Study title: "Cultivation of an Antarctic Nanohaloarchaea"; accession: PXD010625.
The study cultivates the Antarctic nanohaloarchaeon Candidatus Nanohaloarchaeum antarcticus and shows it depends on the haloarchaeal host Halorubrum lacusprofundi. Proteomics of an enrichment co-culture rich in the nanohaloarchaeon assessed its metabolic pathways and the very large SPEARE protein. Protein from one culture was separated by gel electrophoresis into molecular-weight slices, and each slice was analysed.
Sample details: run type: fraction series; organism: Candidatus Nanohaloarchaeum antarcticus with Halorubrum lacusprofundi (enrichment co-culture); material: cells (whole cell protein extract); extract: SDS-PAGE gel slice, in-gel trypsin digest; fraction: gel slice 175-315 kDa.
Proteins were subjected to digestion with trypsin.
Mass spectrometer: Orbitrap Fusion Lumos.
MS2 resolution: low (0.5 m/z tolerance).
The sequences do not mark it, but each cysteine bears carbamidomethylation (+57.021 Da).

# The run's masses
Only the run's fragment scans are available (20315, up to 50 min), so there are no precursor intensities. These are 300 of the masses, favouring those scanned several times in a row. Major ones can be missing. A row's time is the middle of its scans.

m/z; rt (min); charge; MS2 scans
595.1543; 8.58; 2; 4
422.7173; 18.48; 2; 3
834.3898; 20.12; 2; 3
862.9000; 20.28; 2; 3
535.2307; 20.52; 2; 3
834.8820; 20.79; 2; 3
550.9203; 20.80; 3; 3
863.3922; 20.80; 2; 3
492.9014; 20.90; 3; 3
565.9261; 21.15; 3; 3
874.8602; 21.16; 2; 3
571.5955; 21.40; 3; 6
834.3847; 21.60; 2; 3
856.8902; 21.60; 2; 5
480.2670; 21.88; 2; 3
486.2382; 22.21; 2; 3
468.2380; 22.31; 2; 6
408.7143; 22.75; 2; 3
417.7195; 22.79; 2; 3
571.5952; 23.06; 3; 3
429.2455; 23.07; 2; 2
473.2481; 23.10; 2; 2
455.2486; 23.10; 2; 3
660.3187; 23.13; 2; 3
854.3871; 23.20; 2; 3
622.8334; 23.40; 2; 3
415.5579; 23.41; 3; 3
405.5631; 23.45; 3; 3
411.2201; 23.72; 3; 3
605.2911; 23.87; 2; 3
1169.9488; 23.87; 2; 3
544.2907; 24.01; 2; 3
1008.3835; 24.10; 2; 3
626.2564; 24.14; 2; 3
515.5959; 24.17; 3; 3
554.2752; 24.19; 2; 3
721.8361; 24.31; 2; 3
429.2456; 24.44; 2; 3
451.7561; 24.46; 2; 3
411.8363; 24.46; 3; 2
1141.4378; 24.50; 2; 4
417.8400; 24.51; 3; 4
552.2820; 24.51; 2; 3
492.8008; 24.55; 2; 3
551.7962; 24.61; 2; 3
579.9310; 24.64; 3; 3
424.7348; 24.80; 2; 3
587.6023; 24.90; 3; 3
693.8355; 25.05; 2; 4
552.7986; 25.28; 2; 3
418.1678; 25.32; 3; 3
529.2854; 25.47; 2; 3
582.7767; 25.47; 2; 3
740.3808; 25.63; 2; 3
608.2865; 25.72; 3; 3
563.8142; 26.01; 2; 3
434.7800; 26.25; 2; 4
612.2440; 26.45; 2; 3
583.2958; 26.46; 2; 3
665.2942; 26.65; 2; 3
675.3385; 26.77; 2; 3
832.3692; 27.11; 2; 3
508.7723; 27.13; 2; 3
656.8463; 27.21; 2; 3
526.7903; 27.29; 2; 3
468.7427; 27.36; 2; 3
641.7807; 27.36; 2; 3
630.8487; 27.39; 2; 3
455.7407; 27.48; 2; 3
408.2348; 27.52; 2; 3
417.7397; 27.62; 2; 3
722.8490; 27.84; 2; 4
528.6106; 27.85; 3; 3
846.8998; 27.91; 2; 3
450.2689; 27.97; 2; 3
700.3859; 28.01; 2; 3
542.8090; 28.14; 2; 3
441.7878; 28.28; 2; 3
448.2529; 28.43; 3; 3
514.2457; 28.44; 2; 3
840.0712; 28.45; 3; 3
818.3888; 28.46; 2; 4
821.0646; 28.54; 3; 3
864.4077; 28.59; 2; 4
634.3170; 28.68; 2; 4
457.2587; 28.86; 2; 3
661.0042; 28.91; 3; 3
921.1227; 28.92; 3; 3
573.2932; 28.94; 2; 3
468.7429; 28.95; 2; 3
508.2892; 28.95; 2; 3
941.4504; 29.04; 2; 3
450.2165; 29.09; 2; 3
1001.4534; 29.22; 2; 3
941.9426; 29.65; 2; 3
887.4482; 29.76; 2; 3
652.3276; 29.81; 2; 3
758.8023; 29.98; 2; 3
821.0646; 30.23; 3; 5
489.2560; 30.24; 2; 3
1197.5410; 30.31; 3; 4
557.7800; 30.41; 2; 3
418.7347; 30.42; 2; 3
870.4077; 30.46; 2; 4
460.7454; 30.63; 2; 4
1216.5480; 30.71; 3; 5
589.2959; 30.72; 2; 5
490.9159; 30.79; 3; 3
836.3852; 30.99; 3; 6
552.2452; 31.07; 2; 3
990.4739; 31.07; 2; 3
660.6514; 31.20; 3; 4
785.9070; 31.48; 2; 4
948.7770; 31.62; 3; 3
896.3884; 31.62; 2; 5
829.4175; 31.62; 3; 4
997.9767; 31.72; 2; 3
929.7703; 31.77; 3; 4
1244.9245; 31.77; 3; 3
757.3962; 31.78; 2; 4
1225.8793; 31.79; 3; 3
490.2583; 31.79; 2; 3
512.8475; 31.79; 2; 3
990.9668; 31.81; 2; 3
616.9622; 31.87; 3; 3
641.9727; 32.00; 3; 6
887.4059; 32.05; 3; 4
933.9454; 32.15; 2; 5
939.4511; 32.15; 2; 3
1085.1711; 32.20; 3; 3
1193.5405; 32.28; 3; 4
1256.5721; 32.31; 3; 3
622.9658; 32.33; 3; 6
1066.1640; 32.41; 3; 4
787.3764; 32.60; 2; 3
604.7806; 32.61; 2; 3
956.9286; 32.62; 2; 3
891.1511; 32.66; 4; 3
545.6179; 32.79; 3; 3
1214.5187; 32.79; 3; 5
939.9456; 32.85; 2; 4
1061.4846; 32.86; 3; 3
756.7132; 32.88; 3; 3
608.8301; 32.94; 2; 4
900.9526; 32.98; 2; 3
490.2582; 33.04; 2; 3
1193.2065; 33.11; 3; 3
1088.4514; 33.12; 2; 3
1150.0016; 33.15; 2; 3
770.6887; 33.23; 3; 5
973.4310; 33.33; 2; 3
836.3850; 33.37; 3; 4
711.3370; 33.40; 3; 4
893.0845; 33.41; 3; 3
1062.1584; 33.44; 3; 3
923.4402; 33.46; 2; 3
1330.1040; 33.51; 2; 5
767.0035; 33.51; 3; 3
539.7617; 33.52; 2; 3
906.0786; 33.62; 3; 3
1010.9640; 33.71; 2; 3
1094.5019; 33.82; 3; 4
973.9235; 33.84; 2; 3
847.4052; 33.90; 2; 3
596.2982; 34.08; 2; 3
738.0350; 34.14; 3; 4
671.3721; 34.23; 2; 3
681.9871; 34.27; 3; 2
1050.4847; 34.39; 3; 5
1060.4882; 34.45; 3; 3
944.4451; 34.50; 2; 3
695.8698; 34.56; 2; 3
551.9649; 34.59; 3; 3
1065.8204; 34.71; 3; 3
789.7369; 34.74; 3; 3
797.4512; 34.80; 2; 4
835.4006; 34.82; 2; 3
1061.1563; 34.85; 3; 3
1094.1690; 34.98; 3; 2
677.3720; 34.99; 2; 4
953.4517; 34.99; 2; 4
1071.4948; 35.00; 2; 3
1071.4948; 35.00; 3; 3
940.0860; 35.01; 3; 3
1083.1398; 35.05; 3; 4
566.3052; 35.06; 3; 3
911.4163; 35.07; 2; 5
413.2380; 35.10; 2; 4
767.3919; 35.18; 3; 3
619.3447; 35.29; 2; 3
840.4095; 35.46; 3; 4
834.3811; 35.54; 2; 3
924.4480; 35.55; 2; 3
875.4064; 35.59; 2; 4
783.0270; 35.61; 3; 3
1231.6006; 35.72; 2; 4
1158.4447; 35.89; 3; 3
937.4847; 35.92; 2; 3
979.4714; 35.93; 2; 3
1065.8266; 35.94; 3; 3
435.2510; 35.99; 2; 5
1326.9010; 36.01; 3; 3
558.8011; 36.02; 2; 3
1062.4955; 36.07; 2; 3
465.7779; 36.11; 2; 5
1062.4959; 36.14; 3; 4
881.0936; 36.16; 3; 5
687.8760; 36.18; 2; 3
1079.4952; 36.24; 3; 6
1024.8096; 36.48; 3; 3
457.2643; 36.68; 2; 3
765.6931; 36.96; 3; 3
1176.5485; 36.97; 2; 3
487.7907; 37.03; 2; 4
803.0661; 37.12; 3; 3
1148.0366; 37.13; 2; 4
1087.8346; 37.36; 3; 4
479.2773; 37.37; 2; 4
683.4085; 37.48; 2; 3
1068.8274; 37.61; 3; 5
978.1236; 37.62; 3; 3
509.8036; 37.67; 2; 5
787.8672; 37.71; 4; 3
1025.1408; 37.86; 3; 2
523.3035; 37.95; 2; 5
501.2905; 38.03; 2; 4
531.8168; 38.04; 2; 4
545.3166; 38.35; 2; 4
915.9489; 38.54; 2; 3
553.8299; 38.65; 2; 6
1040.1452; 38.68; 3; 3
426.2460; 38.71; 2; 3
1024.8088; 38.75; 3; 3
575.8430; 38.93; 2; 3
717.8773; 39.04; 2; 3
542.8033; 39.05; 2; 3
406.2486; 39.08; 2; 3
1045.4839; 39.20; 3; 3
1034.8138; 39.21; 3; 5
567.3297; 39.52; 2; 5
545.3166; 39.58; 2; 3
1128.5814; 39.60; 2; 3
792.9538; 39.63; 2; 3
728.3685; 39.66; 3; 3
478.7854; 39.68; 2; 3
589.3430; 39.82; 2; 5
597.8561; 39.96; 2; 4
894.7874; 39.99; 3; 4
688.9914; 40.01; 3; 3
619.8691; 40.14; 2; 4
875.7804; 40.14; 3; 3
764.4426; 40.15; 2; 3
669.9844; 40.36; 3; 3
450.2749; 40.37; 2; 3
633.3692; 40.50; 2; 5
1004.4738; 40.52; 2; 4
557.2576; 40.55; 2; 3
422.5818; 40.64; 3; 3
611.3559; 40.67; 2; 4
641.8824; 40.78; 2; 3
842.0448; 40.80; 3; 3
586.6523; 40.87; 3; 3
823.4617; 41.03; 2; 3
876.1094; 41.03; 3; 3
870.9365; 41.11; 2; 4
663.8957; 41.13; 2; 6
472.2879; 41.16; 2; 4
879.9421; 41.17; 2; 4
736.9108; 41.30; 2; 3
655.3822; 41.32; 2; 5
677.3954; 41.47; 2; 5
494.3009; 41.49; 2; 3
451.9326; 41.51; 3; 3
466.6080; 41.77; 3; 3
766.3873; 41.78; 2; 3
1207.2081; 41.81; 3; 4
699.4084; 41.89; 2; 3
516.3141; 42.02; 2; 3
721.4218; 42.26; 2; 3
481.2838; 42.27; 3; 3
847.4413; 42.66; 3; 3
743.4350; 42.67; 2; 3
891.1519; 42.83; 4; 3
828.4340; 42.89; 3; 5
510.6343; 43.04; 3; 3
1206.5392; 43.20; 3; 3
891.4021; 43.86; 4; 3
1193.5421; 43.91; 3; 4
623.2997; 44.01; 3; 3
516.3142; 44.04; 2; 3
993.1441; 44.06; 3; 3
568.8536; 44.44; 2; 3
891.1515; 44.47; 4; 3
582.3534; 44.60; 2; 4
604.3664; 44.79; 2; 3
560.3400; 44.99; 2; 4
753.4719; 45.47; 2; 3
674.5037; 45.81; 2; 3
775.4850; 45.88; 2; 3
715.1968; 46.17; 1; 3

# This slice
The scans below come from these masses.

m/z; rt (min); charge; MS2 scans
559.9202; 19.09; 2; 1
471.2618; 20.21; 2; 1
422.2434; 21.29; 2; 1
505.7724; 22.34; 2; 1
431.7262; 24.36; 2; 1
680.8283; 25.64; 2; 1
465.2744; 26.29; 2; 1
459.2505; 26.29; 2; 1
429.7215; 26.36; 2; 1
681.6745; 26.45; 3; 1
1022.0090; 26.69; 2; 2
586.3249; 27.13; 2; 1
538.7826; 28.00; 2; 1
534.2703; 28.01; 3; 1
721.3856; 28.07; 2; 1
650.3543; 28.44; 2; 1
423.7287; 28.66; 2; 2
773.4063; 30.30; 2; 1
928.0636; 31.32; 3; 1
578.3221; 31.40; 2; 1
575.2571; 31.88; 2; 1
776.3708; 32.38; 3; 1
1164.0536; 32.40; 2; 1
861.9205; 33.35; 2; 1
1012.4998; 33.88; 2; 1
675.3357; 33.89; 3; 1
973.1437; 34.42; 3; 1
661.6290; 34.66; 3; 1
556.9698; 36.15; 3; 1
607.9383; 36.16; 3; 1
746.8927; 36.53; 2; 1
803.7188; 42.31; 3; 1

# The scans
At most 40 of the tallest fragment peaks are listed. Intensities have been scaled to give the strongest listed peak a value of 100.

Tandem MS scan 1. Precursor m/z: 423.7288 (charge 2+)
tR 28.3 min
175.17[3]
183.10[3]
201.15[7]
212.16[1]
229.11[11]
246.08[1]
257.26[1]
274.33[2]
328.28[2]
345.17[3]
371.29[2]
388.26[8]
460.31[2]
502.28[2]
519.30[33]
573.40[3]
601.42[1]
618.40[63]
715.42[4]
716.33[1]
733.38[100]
Suggested sequence: IDVMNVR (almost certain)
Assigned peaks: y1 175.17 | a2 201.15 | b2 229.11 | y2 274.33 | b3 328.28 | y3-NH3 371.29 | y3 388.26 | y4 519.30 | b5 573.40 | y5 618.40 | y6-H2O 715.42 | y6 733.38

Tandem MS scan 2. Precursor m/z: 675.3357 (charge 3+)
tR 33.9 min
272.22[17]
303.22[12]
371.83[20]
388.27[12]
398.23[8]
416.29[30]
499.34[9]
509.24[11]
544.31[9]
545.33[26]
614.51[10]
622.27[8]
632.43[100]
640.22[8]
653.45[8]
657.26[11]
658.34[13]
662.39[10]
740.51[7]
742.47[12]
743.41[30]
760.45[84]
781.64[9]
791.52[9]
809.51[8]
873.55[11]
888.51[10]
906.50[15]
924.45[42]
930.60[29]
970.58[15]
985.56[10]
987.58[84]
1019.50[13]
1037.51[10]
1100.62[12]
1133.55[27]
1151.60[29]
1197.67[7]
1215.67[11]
Suggested sequence: TGSGITYEDIGGLQSEIQR (almost certain)
Assigned peaks: y2 or b4 303.22 | a5 388.27 | b5-H2O or y3-H2O 398.23 | y3 or b5 416.29 | b6-H2O 499.34 | y4 545.33 | y5 632.43 | b7-H2O 662.39 | b15²⁺ 740.51 | y6-H2O 742.47 | y6-NH3 743.41 | y6 760.45 | b8 809.51 | y7 873.55 | b9 924.45 | y8 930.60 | y9-NH3 970.58 | y9 987.58 | b10-H2O 1019.50 | b10 1037.51 | y10 1100.62 | b12-H2O 1133.55 | b12 1151.60 | y11-H2O 1197.67 | y11 1215.67

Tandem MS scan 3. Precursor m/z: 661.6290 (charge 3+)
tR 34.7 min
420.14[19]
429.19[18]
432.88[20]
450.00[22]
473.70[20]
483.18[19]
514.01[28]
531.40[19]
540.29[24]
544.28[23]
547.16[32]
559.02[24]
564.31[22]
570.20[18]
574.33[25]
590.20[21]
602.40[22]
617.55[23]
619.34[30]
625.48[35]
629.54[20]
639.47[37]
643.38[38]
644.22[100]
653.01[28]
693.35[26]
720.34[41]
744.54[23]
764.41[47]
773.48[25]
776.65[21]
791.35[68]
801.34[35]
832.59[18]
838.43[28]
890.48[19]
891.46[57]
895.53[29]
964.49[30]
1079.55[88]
Suggested sequence: ADDDRDLYDIATWEER (highly likely)
Assigned peaks: b8-H2O²⁺ 473.70 | b8²⁺ 483.18 | b9-H2O²⁺ 531.40 | b9²⁺ 540.29 | y4 619.34 | y5 720.34 | y6 791.35 | b7 801.34 | y13-H2O²⁺ 832.59 | b8 964.49 | b9 1079.55

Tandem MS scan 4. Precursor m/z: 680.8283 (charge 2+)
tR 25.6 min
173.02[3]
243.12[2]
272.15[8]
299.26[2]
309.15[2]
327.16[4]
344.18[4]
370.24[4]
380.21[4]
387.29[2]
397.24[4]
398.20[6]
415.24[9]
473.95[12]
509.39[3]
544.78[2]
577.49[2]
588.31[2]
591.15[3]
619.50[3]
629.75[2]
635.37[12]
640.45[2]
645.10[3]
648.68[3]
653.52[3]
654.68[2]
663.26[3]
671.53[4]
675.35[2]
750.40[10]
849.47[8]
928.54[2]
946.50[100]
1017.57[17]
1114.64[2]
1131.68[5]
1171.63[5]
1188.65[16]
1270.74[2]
Suggested sequence: TAGNAPVDYAEPR (almost certain)
Assigned peaks: b2 173.02 | y2 272.15 | b4-NH3 327.16 | b4 344.18 | a5 387.29 | b5-H2O 397.24 | b5-NH3 398.20 | b5 415.24 | y8²⁺ 473.95 | y9²⁺ 509.39 | y5 635.37 | y6 750.40 | y7 849.47 | y8-H2O 928.54 | y8 946.50 | y9 1017.57 | y10-NH3 1114.64 | y10 1131.68 | y11-NH3 1171.63 | y11 1188.65

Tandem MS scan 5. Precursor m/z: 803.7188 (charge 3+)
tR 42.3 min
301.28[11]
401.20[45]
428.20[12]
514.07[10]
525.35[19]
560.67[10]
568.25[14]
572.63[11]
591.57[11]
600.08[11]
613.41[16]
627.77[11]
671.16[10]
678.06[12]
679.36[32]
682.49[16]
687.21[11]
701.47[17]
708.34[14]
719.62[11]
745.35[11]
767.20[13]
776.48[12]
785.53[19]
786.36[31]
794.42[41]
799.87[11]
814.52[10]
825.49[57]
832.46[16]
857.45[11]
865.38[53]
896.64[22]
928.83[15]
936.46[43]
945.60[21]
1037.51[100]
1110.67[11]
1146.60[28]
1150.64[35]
Suggested sequence: STTSAAEALANELITAADYDPER (almost certain)
Assigned peaks: y3 401.20 | b14-H2O²⁺ 678.06 | y5 679.36 | b14²⁺ 687.21 | y6 794.42 | b9-H2O 814.52 | b9 832.46 | y7 865.38 | y8 936.46 | y9 1037.51 | b12 1146.60 | y10 1150.64

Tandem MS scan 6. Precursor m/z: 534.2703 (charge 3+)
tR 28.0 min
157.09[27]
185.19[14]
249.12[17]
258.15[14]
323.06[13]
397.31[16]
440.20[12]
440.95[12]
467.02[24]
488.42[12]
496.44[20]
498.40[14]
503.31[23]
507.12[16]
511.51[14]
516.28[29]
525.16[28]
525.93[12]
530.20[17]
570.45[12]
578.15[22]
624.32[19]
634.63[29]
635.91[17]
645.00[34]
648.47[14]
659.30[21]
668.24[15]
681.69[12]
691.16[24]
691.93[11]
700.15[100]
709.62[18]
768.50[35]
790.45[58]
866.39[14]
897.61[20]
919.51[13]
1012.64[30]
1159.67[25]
Suggested sequence: AIQEFDEGSQVHLK (almost certain)
Assigned peaks: b2 185.19 | y3 397.31 | y4 496.44 | y9²⁺ 507.12 | y5 624.32 | y11-H2O²⁺ 635.91 | y11²⁺ 645.00 | y12-H2O²⁺ 700.15 | y7 768.50 | y8 897.61 | y9 1012.64 | y10 1159.67

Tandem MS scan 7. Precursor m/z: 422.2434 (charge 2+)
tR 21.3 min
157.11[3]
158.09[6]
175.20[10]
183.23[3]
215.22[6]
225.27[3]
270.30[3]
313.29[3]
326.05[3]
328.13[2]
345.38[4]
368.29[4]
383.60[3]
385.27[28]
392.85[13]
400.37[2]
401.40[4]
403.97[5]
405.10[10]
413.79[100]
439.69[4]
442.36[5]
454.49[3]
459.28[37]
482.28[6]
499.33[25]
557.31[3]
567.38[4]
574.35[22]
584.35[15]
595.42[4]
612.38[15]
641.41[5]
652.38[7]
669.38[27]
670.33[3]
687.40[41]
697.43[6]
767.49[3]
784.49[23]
Suggested sequence: RIDNIGR (almost certain)
Assigned peaks: y1-H2O 157.11 | y1-NH3 158.09 | y1 175.20 | y2-NH3 215.22 | b2 270.30 | y3 345.38 | b3-NH3 368.29 | b3 385.27 | y4-NH3 442.36 | y4 459.28 | b4-NH3 482.28 | b4 499.33 | y5-NH3 557.31 | y5 574.35 | a5 584.35 | b5-NH3 595.42 | b5 612.38 | a6 641.41 | b6-NH3 652.38 | b6 669.38 | y6 687.40

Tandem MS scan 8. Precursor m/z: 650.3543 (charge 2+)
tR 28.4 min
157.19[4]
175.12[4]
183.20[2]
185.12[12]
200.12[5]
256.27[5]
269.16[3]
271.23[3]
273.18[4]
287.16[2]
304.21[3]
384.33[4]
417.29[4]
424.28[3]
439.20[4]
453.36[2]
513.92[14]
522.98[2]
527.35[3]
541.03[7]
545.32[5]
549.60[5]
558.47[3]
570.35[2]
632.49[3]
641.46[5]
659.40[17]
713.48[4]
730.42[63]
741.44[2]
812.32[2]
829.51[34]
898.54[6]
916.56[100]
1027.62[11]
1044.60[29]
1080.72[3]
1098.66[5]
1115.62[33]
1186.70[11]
Suggested sequence: LAAQSVANQLER (almost certain)
Assigned peaks: y1 175.12 | b2 185.12 | b3 256.27 | y2-NH3 287.16 | y2 304.21 | b4 384.33 | y3 417.29 | b5-H2O 453.36 | y9-H2O²⁺ 513.92 | y9²⁺ 522.98 | y4-H2O 527.35 | y4 545.32 | y10²⁺ 558.47 | b6 570.35 | y5 659.40 | y6-NH3 713.48 | y6 730.42 | y7 829.51 | y8-H2O 898.54 | y8 916.56 | y9-NH3 1027.62 | y9 1044.60 | y10-NH3 1098.66 | y10 1115.62 | y11 1186.70

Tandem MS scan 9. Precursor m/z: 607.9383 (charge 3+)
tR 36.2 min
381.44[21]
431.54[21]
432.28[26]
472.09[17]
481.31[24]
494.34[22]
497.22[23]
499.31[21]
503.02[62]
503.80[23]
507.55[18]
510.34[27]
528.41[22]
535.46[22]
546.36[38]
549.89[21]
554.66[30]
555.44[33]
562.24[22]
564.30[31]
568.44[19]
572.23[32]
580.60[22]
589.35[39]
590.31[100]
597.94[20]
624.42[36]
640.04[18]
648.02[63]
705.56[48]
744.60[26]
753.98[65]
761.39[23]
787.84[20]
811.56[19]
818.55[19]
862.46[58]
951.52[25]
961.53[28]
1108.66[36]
Suggested sequence: EADPDWFVTHNFMGR (almost certain)
Assigned peaks: y6²⁺ 381.44 | b7²⁺ or y7²⁺ 431.54 | y12³⁺ 503.02 | y4 510.34 | b5 528.41 | y5 624.42 | y10²⁺ 648.02 | y11²⁺ 705.56 | y12²⁺ 753.98 | y6 761.39 | y13²⁺ 811.56 | y7 862.46 | y8 961.53 | y9 1108.66

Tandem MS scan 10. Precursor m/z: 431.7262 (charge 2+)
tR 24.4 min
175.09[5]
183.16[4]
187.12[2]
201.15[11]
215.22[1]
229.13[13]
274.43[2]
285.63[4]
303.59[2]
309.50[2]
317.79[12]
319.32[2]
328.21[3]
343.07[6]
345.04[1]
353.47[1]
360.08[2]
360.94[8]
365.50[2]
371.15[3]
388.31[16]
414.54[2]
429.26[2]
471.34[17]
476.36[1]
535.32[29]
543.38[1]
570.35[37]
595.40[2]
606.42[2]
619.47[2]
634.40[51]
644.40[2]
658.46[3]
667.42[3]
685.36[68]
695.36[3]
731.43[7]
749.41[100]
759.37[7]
Compared with scan 1, this peptide measures about 15.99 Da heavier. Shared peaks include scan 1's b2, b3, y1 and y3. Shifted by that mass: that scan's y4 to 535.32, y5 to 634.40, y6 to 749.41.
Suggested sequence: IDVM(+15.99)NVR (almost certain)
Assigned peaks: y1 175.09 | a2 201.15 | b2 229.13 | y5²⁺ 317.79 | b3 328.21 | y3-NH3 371.15 | y3 388.31 | y4 535.32 | y5 634.40 | y6-H2O 731.43 | y6 749.41

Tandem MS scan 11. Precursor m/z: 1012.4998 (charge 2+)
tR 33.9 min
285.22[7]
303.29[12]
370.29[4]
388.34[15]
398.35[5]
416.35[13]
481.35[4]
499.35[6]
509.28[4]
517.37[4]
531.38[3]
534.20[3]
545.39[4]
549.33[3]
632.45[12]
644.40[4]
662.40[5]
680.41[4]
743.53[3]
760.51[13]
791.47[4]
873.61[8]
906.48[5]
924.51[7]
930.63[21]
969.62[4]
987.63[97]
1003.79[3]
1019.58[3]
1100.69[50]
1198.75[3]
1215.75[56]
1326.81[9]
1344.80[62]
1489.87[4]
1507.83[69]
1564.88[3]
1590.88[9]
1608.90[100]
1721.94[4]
The same neutral mass as scan 2, in a different charge state and at about the same time. Recurring here: scan 2's y4, y5, y6, y7, y8, y9, y10 and y11.
Suggested sequence: TGSGITYEDIGGLQSEIQR (almost certain)
Assigned peaks: b4-H2O 285.22 | y2 or b4 303.29 | a5 388.34 | b5 or y3 416.35 | b6-H2O 499.35 | b6 517.37 | y4 545.39 | y5 632.45 | b7-H2O 662.40 | b7 680.41 | y6-NH3 743.53 | y6 760.51 | b8-H2O 791.47 | y7 873.61 | b9-H2O 906.48 | b9 924.51 | y8 930.63 | y9-H2O 969.62 | y9 987.63 | parent-H2O²⁺ 1003.79 | b10-H2O 1019.58 | y10 1100.69 | y11-NH3 1198.75 | y11 1215.75 | y12-H2O 1326.81 | y12 1344.80 | y13-H2O 1489.87 | y13 1507.83 | b16-H2O or y14-H2O 1590.88 | y14 1608.90

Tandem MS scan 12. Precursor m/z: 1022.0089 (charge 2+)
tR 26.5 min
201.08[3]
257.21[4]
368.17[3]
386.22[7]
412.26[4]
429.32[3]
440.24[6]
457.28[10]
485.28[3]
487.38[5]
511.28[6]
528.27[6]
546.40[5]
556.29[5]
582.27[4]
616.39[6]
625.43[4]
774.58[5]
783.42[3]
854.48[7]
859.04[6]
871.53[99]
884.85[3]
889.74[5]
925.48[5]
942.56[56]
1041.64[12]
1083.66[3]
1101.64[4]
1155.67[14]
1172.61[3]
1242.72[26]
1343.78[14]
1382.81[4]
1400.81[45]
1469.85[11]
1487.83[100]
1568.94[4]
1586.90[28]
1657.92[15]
Suggested sequence: AEGQAVSGTSNVAPGTEVNVR (almost certain)
Assigned peaks: b2 201.08 | y2-NH3 257.21 | b4-H2O 368.17 | b4 386.22 | a5 429.32 | b5-NH3 440.24 | b5 457.28 | y4 487.38 | a6 528.27 | b6 556.29 | y5 616.39 | b7-H2O 625.43 | y7 774.58 | b9-H2O 783.42 | y8-NH3 854.48 | y8 871.53 | y9-NH3 925.48 | y9 942.56 | y10 1041.64 | b12-H2O 1083.66 | b12 1101.64 | y11 1155.67 | b13 1172.61 | y12 1242.72 | y13 1343.78 | y14-H2O 1382.81 | y14 1400.81 | y15-H2O 1469.85 | y15 1487.83 | y16-H2O 1568.94 | y16 1586.90 | y17 1657.92

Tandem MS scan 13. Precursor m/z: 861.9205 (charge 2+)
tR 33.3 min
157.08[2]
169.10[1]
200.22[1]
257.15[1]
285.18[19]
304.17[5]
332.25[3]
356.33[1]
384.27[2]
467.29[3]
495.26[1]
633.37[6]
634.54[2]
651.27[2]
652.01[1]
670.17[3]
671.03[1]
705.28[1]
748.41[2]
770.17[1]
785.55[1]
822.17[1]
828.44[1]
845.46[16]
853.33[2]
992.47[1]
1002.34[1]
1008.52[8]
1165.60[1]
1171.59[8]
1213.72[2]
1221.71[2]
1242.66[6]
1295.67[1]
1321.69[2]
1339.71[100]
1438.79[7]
Suggested sequence: GVQVPAYYPDLTDER (almost certain)
Assigned peaks: b3 285.18 | y2 304.17 | b4 384.27 | y5 633.37 | y5 13C 634.54 | y11²⁺ 670.17 | y6 748.41 | y7 845.46 | y8 1008.52 | y9 1171.59 | y10 1242.66 | y11-H2O 1321.69 | y11 1339.71 | y12 1438.79

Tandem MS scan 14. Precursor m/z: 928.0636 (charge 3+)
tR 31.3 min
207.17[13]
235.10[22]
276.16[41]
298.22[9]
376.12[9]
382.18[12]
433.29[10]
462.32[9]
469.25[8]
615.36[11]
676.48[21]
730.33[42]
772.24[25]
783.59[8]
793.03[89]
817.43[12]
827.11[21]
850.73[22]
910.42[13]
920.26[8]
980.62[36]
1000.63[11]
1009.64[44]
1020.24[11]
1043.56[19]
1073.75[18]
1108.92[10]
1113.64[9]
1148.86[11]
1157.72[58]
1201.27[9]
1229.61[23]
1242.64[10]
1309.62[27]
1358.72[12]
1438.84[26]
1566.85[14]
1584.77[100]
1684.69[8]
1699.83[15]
Suggested sequence: YAFSPAEGPYDPEEADDHDTIADTR (almost certain)
Assigned peaks: a2 207.17 | b2 235.10 | y2 276.16 | b3 382.18 | y4 462.32 | b4 469.25 | y11²⁺ 615.36 | y6 676.48 | y21³⁺ 772.24 | y14²⁺ 793.03 | y15²⁺ 850.73 | y8-H2O 910.42 | b9 920.26 | y17²⁺ 980.62 | y9 1043.56 | y19²⁺ 1073.75 | y20²⁺ 1108.92 | y21²⁺ 1157.72 | y22²⁺ 1201.27 | y11 1229.61 | y12 1358.72 | y14 1584.77 | y15 1699.83

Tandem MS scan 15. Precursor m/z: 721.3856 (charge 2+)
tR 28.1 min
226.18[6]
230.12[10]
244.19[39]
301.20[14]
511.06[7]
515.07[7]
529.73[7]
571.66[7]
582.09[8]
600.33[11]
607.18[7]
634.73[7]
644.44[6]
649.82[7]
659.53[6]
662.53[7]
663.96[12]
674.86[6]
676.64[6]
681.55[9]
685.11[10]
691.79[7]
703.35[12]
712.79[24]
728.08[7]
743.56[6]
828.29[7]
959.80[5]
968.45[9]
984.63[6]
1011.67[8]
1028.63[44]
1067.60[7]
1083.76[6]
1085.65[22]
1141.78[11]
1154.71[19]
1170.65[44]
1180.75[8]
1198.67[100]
Suggested sequence: DNAIGLDRETIPK (almost certain)
Assigned peaks: y2-H2O 226.18 | b2 230.12 | y2 244.19 | b3 301.20 | y9²⁺ 515.07 | y10²⁺ 571.66 | y11²⁺ 607.18 | y12²⁺ 663.96 | y6 743.56 | b9 984.63 | y9-NH3 1011.67 | y9 1028.63 | b10-H2O 1067.60 | b10 1085.65 | y10 1141.78 | a11 1170.65 | b11-H2O 1180.75 | b11 1198.67

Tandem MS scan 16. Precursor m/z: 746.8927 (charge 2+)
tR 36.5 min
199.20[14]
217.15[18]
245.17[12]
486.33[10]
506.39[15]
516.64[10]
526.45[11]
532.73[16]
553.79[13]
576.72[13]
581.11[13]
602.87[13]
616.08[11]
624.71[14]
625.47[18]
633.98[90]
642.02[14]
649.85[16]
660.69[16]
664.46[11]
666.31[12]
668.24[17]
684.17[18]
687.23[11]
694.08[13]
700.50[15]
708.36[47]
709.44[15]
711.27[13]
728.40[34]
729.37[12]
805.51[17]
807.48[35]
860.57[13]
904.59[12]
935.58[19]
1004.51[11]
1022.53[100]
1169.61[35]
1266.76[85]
Suggested sequence: LIPFSQVSDSFPR (almost certain)
Assigned peaks: a2 199.20 | y4 506.39 | y11²⁺ 633.98 | y6 708.36 | y6 13C 709.44 | y7 807.48 | y8 935.58 | y9-H2O 1004.51 | y9 1022.53 | y10 1169.61 | y11 1266.76

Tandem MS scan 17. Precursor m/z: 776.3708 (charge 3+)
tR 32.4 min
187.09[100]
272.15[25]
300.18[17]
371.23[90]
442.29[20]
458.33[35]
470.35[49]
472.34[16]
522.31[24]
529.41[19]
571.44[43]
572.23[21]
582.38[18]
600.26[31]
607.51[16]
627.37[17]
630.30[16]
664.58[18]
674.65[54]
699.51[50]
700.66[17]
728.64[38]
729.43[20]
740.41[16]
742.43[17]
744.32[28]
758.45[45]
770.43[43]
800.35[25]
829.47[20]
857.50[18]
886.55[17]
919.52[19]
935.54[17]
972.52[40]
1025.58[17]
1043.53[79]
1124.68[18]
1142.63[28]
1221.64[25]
Suggested sequence: VAEAVTGAASDAVADAGAAEAASPSPA (almost certain)
Assigned peaks: y2 187.09 | a3 272.15 | b3 300.18 | y4 or b4 371.23 | a5 442.29 | y5 458.33 | b5 470.35 | b12²⁺ 522.31 | y6 529.41 | b6 571.44 | y7-H2O 582.38 | y7 600.26 | b14²⁺ 607.51 | b8 699.51 | b17²⁺ 728.64 | y8 729.43 | a9 742.43 | b9 770.43 | y9 800.35 | a10 829.47 | b10 857.50 | b22²⁺ 935.54 | b11 972.52 | b12-H2O 1025.58 | b12 1043.53 | b13-H2O 1124.68 | b13 1142.63

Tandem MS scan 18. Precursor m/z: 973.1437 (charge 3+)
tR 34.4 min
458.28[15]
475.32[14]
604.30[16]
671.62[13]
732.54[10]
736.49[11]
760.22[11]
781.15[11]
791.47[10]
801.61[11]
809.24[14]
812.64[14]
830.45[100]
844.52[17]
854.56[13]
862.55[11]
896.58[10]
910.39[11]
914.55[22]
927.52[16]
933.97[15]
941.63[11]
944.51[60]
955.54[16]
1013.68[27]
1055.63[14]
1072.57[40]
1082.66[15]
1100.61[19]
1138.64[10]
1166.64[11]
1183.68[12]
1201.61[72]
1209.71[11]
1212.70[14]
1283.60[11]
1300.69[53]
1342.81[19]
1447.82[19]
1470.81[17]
Suggested sequence: TKIDQAGEAVSLEQFVEQNPEESNVR (almost certain)
Assigned peaks: y4 475.32 | y5 604.30 | y7 830.45 | b9-H2O 896.58 | b9 914.55 | y8-NH3 927.52 | y8 944.51 | b10 1013.68 | y9-NH3 1055.63 | y9 1072.57 | b11-H2O 1082.66 | b11 1100.61 | y21²⁺ 1166.64 | y10-H2O 1183.68 | y10 1201.61 | y11-NH3 1283.60 | y11 1300.69 | b13 1342.81 | y12 1447.82 | b14 1470.81

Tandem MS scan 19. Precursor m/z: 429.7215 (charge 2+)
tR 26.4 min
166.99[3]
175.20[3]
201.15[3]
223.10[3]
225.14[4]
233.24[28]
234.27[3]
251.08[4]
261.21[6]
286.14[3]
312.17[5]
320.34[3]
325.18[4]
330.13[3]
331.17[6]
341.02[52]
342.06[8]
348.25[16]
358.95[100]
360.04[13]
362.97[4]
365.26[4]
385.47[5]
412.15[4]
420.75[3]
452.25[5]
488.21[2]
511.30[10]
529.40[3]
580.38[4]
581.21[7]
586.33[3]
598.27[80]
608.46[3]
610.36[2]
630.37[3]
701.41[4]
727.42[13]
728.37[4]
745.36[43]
Suggested sequence: LFSYNSK (almost certain)
Assigned peaks: a2 233.24 | b2 261.21 | y3 or b3 348.25 | parent-H2O²⁺ 420.75 | y4 or b4 511.30 | y5-H2O 580.38 | y5-NH3 581.21 | y5 598.27 | y6-H2O 727.42 | y6 745.36

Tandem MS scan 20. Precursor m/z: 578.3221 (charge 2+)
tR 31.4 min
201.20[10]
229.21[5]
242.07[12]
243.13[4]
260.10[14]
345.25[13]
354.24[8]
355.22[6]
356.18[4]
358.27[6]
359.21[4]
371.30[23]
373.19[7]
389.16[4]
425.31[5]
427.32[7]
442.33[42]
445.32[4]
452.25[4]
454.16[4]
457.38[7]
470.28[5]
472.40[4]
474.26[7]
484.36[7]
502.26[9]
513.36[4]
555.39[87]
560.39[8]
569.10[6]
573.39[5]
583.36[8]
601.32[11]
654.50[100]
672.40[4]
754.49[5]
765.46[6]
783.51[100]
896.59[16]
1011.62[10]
Suggested sequence: GSDLEVIAPVR (almost certain)
Assigned peaks: b3-H2O 242.07 | b3 260.10 | a4 345.25 | y3-NH3 354.24 | y3 371.30 | b4 373.19 | y4-NH3 425.31 | y4 442.33 | a5 474.26 | b5-H2O 484.36 | b5 502.26 | y5 555.39 | a6 573.39 | b6-H2O 583.36 | b6 601.32 | y6 654.50 | y7-H2O 765.46 | y7 783.51 | y8 896.59 | y9 1011.62

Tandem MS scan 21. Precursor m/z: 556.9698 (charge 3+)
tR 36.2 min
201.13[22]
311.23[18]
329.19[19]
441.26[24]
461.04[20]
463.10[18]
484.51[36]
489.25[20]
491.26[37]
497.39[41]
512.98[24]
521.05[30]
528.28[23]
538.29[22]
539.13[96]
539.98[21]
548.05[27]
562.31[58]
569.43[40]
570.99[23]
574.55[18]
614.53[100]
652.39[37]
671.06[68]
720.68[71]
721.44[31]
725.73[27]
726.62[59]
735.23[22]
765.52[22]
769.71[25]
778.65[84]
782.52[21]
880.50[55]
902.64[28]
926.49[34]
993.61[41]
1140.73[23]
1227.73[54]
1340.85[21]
Suggested sequence: ISQLSFLDLYEKGR (almost certain)
Assigned peaks: b2 201.13 | b3-H2O 311.23 | b3 329.19 | y4 489.25 | y8²⁺ 497.39 | y9²⁺ 570.99 | y10²⁺ 614.53 | y5 652.39 | y11²⁺ 671.06 | y12²⁺ 735.23 | y6 765.52 | y13-H2O²⁺ 769.71 | y13²⁺ 778.65 | y7 880.50 | y8 993.61 | y9 1140.73 | y10 1227.73 | y11 1340.85

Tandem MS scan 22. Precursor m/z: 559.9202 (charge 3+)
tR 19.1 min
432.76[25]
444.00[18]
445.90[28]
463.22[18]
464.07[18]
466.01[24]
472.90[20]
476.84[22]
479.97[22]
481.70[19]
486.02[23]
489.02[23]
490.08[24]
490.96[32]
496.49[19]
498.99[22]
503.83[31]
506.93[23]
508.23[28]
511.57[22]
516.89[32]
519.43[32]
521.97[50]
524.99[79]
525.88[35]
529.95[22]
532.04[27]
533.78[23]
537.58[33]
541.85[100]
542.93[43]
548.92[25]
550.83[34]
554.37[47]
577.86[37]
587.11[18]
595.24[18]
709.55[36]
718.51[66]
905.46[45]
Suggested sequence: NKEYTHGEDNSEVR (highly likely)
Assigned peaks: y4 490.08 | y9²⁺ 521.97 | b9²⁺ 537.58 | b10²⁺ 595.24 | y12²⁺ 718.51 | y8 905.46

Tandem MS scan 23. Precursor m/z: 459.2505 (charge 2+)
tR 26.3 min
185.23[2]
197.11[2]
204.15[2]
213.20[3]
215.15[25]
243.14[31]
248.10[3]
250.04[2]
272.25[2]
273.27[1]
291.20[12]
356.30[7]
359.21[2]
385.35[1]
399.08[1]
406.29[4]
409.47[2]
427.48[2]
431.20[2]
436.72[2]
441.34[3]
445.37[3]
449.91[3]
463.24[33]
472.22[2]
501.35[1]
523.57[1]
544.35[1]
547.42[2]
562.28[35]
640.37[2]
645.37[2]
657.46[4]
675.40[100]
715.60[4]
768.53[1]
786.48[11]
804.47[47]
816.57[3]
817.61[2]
Suggested sequence: IELVGDSGK (almost certain)
Assigned peaks: y2 204.15 | a2 215.15 | b2 243.14 | y3 291.20 | b3 356.30 | y4 406.29 | y5-H2O 445.37 | y5 463.24 | y6 562.28 | y7-H2O 657.46 | y7 675.40 | y8-H2O 786.48 | y8 804.47

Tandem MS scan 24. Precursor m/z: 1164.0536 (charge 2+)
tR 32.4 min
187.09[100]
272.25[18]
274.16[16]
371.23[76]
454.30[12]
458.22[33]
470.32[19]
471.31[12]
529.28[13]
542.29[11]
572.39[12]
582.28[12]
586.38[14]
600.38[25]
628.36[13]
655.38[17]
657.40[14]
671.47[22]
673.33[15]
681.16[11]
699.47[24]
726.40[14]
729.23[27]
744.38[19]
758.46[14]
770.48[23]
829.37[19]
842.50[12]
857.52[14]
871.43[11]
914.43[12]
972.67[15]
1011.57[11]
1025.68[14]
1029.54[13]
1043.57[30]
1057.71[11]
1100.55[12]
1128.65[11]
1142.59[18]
Same neutral mass as scan 17, in a different charge state and at about the same time. Recurring here: scan 17's b10, b12, b13, y2, y5, y6, y7 and y8.
Suggested sequence: VAEAVTGAASDAVADAGAAEAASPSPA (almost certain)
Assigned peaks: y2 187.09 | a3 272.25 | y3 274.16 | y4 or b4 371.23 | y5 458.22 | b5 470.32 | y6 529.28 | y7-H2O 582.28 | y7 600.38 | b7 628.36 | a8 671.47 | b8 699.47 | y8 729.23 | b9 770.48 | a10 829.37 | b10 857.52 | y10 871.43 | b12 1043.57 | b13 1142.59

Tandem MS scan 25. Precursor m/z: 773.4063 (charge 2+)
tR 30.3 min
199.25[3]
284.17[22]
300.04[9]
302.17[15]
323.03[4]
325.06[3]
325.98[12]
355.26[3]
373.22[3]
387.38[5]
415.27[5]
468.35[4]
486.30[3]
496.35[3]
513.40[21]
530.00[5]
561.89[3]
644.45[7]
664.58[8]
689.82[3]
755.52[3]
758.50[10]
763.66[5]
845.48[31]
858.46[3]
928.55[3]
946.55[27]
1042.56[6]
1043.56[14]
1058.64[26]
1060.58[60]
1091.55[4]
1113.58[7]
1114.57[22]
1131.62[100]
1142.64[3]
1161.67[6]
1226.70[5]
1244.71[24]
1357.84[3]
Suggested sequence: TSLIANTSNMPVAAR (almost certain)
Assigned peaks: b3-H2O 284.17 | b3 302.17 | a4 387.38 | b4 415.27 | b5-H2O 468.35 | b5 486.30 | y5-NH3 496.35 | y5 513.40 | y6 644.45 | y7 758.50 | y8 845.48 | y9-H2O 928.55 | y9 946.55 | y10-H2O 1042.56 | y10-NH3 1043.56 | y10 1060.58 | y11-NH3 1114.57 | y11 1131.62 | y12-H2O 1226.70 | y12 1244.71 | y13 1357.84

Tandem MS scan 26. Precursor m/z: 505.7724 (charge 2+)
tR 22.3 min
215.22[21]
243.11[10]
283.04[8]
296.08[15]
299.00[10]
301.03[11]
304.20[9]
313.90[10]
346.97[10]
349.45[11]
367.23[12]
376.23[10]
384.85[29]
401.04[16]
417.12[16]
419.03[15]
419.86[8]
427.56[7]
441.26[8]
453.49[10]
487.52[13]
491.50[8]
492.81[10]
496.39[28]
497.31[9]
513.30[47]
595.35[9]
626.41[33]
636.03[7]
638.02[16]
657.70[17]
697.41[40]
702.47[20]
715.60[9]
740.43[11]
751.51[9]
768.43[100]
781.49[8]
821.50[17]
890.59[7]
Suggested sequence: EIAAINSHR (almost certain)
Assigned peaks: a2 215.22 | b2 243.11 | y5²⁺ 313.90 | y6²⁺ 349.45 | b4-H2O 367.23 | y7²⁺ 384.85 | y8²⁺ 441.26 | y4 513.30 | b6-NH3 595.35 | y5 626.41 | y6 697.41 | y7 768.43

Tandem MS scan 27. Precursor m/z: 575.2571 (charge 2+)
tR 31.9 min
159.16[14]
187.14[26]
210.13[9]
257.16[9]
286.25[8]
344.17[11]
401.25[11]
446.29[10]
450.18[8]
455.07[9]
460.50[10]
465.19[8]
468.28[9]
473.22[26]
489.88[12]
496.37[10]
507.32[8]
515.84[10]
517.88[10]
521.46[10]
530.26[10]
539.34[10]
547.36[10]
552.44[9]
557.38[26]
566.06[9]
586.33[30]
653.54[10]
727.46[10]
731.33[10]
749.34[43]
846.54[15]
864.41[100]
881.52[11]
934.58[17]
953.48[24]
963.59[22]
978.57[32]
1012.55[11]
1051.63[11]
Suggested sequence: DAVDYIESHT (almost certain)
Assigned peaks: a2 159.16 | b2 187.14 | y2 257.16 | b3 286.25 | y3 344.17 | b4 401.25 | y4 473.22 | b9²⁺ 515.84 | y9²⁺ 517.88 | y5 586.33 | y6-H2O 731.33 | y6 749.34 | y7 864.41 | y8 963.59 | b9-H2O 1012.55

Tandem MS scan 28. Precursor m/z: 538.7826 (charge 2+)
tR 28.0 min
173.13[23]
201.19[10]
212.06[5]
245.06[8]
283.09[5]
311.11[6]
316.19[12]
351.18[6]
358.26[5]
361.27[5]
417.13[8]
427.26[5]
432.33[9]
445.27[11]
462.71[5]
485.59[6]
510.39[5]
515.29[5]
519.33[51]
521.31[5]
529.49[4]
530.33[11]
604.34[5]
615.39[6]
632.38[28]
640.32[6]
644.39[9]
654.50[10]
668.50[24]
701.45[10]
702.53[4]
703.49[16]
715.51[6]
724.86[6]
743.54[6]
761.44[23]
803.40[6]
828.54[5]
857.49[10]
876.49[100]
Suggested sequence: SLDEISAVSR (almost certain)
Assigned peaks: a2 173.13 | b2 201.19 | b3 316.19 | y3 361.27 | b4-H2O 427.26 | y4 432.33 | b4 445.27 | y5 519.33 | y6-NH3 615.39 | y6 632.38 | y7-H2O 743.54 | y7 761.44 | y8 876.49

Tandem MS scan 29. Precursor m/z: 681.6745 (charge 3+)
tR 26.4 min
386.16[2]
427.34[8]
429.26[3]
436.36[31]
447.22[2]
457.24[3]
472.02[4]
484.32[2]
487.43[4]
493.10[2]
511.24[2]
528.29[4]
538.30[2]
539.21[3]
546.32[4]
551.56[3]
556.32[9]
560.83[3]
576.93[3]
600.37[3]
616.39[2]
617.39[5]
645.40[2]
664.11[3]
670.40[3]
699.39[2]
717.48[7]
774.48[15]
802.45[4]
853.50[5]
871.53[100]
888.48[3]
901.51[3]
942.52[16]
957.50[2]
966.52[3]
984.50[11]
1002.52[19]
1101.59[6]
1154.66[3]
The same neutral mass as scan 12, at another charge and at about the same time. The peaks in common include scan 12's b5, b6, b12, y4, y5, y7, y8 and y9.
Suggested sequence: AEGQAVSGTSNVAPGTEVNVR (almost certain)
Assigned peaks: b4 386.16 | y8-H2O²⁺ 427.34 | a5 429.26 | b5 457.24 | y4 487.43 | b6-H2O 538.30 | b6 556.32 | y5 616.39 | y6-H2O 699.39 | y6 717.48 | y7 774.48 | y8-H2O 853.50 | y8 871.53 | b10 888.48 | y9 942.52 | b11-H2O 984.50 | b11 1002.52 | b12 1101.59

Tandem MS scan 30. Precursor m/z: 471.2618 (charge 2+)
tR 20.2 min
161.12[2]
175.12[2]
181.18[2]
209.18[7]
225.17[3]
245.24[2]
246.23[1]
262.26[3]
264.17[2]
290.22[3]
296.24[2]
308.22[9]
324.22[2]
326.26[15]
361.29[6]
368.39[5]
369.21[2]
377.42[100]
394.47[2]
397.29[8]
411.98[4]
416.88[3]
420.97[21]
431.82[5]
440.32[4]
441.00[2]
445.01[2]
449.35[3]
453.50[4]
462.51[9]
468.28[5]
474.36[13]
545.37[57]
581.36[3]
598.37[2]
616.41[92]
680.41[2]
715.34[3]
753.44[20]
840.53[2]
Suggested sequence: TSHAAIVSR (almost certain)
Assigned peaks: a2 161.12 | y1 175.12 | y2 262.26 | b3-H2O 308.22 | b3 326.26 | y3 361.29 | y7²⁺ 377.42 | b4 397.29 | y8²⁺ 420.97 | a5 440.32 | parent-H2O²⁺ 462.51 | b5 468.28 | y4 474.36 | y5 545.37 | b6 581.36 | y6-H2O 598.37 | y6 616.41 | b7 680.41 | y7 753.44 | y8 840.53

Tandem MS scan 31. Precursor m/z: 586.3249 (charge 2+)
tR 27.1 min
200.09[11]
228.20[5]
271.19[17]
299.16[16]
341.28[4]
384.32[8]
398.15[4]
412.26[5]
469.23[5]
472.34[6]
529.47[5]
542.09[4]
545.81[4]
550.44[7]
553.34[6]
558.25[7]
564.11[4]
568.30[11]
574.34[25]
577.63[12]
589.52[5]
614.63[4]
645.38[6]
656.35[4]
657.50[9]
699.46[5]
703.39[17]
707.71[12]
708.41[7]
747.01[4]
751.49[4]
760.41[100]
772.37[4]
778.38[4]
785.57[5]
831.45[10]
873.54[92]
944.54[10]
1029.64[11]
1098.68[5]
Suggested sequence: AAGVLGEGATVAR (almost certain)
Assigned peaks: b3 200.09 | y2-H2O 228.20 | a4 271.19 | b4 299.16 | a5 384.32 | b5 412.26 | b6 469.23 | y6 574.34 | parent-H2O²⁺ 577.63 | y7 703.39 | b9-H2O 708.41 | y8 760.41 | y9 873.54 | y11 1029.64

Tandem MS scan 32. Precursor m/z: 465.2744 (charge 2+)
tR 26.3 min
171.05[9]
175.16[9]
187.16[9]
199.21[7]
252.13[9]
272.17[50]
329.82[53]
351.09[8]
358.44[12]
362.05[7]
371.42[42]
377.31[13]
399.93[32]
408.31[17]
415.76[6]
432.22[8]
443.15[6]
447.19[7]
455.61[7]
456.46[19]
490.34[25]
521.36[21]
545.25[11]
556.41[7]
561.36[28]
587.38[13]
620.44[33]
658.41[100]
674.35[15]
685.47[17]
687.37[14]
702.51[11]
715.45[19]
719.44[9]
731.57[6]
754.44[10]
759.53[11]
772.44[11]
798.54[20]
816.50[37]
Suggested sequence: IGTPALTTR (highly likely)
Assigned peaks: b2 171.05 | y1 175.16 | b3 272.17 | y6²⁺ 329.82 | y7-H2O²⁺ 371.42 | y3 377.31 | y8-H2O²⁺ 399.93 | parent-H2O²⁺ 456.46 | y4 490.34 | y5 561.36 | y6 658.41 | y7 759.53 | y8 816.50

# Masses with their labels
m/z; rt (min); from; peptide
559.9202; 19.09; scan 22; NKEYTHGEDNSEVR
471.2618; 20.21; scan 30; TSHAAIVSR
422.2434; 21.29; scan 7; RIDNIGR
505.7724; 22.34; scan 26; EIAAINSHR
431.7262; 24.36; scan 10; IDVM(+15.99)NVR
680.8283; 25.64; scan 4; TAGNAPVDYAEPR
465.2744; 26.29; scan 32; IGTPALTTR
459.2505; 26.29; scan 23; IELVGDSGK
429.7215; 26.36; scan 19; LFSYNSK
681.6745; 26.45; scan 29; AEGQAVSGTSNVAPGTEVNVR
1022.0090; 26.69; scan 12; AEGQAVSGTSNVAPGTEVNVR
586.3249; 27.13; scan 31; AAGVLGEGATVAR
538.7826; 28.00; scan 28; SLDEISAVSR
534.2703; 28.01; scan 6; AIQEFDEGSQVHLK
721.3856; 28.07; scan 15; DNAIGLDRETIPK
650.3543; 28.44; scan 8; LAAQSVANQLER
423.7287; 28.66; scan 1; IDVMNVR
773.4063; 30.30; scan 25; TSLIANTSNMPVAAR
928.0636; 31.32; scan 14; YAFSPAEGPYDPEEADDHDTIADTR
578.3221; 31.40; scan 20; GSDLEVIAPVR
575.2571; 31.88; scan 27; DAVDYIESHT
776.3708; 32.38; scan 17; VAEAVTGAASDAVADAGAAEAASPSPA
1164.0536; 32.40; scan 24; VAEAVTGAASDAVADAGAAEAASPSPA
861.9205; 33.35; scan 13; GVQVPAYYPDLTDER
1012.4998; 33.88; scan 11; TGSGITYEDIGGLQSEIQR
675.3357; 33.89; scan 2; TGSGITYEDIGGLQSEIQR
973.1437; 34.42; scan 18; TKIDQAGEAVSLEQFVEQNPEESNVR
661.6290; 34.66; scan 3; ADDDRDLYDIATWEER
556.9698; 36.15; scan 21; ISQLSFLDLYEKGR
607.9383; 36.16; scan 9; EADPDWFVTHNFMGR
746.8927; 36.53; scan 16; LIPFSQVSDSFPR
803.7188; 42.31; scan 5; STTSAAEALANELITAADYDPER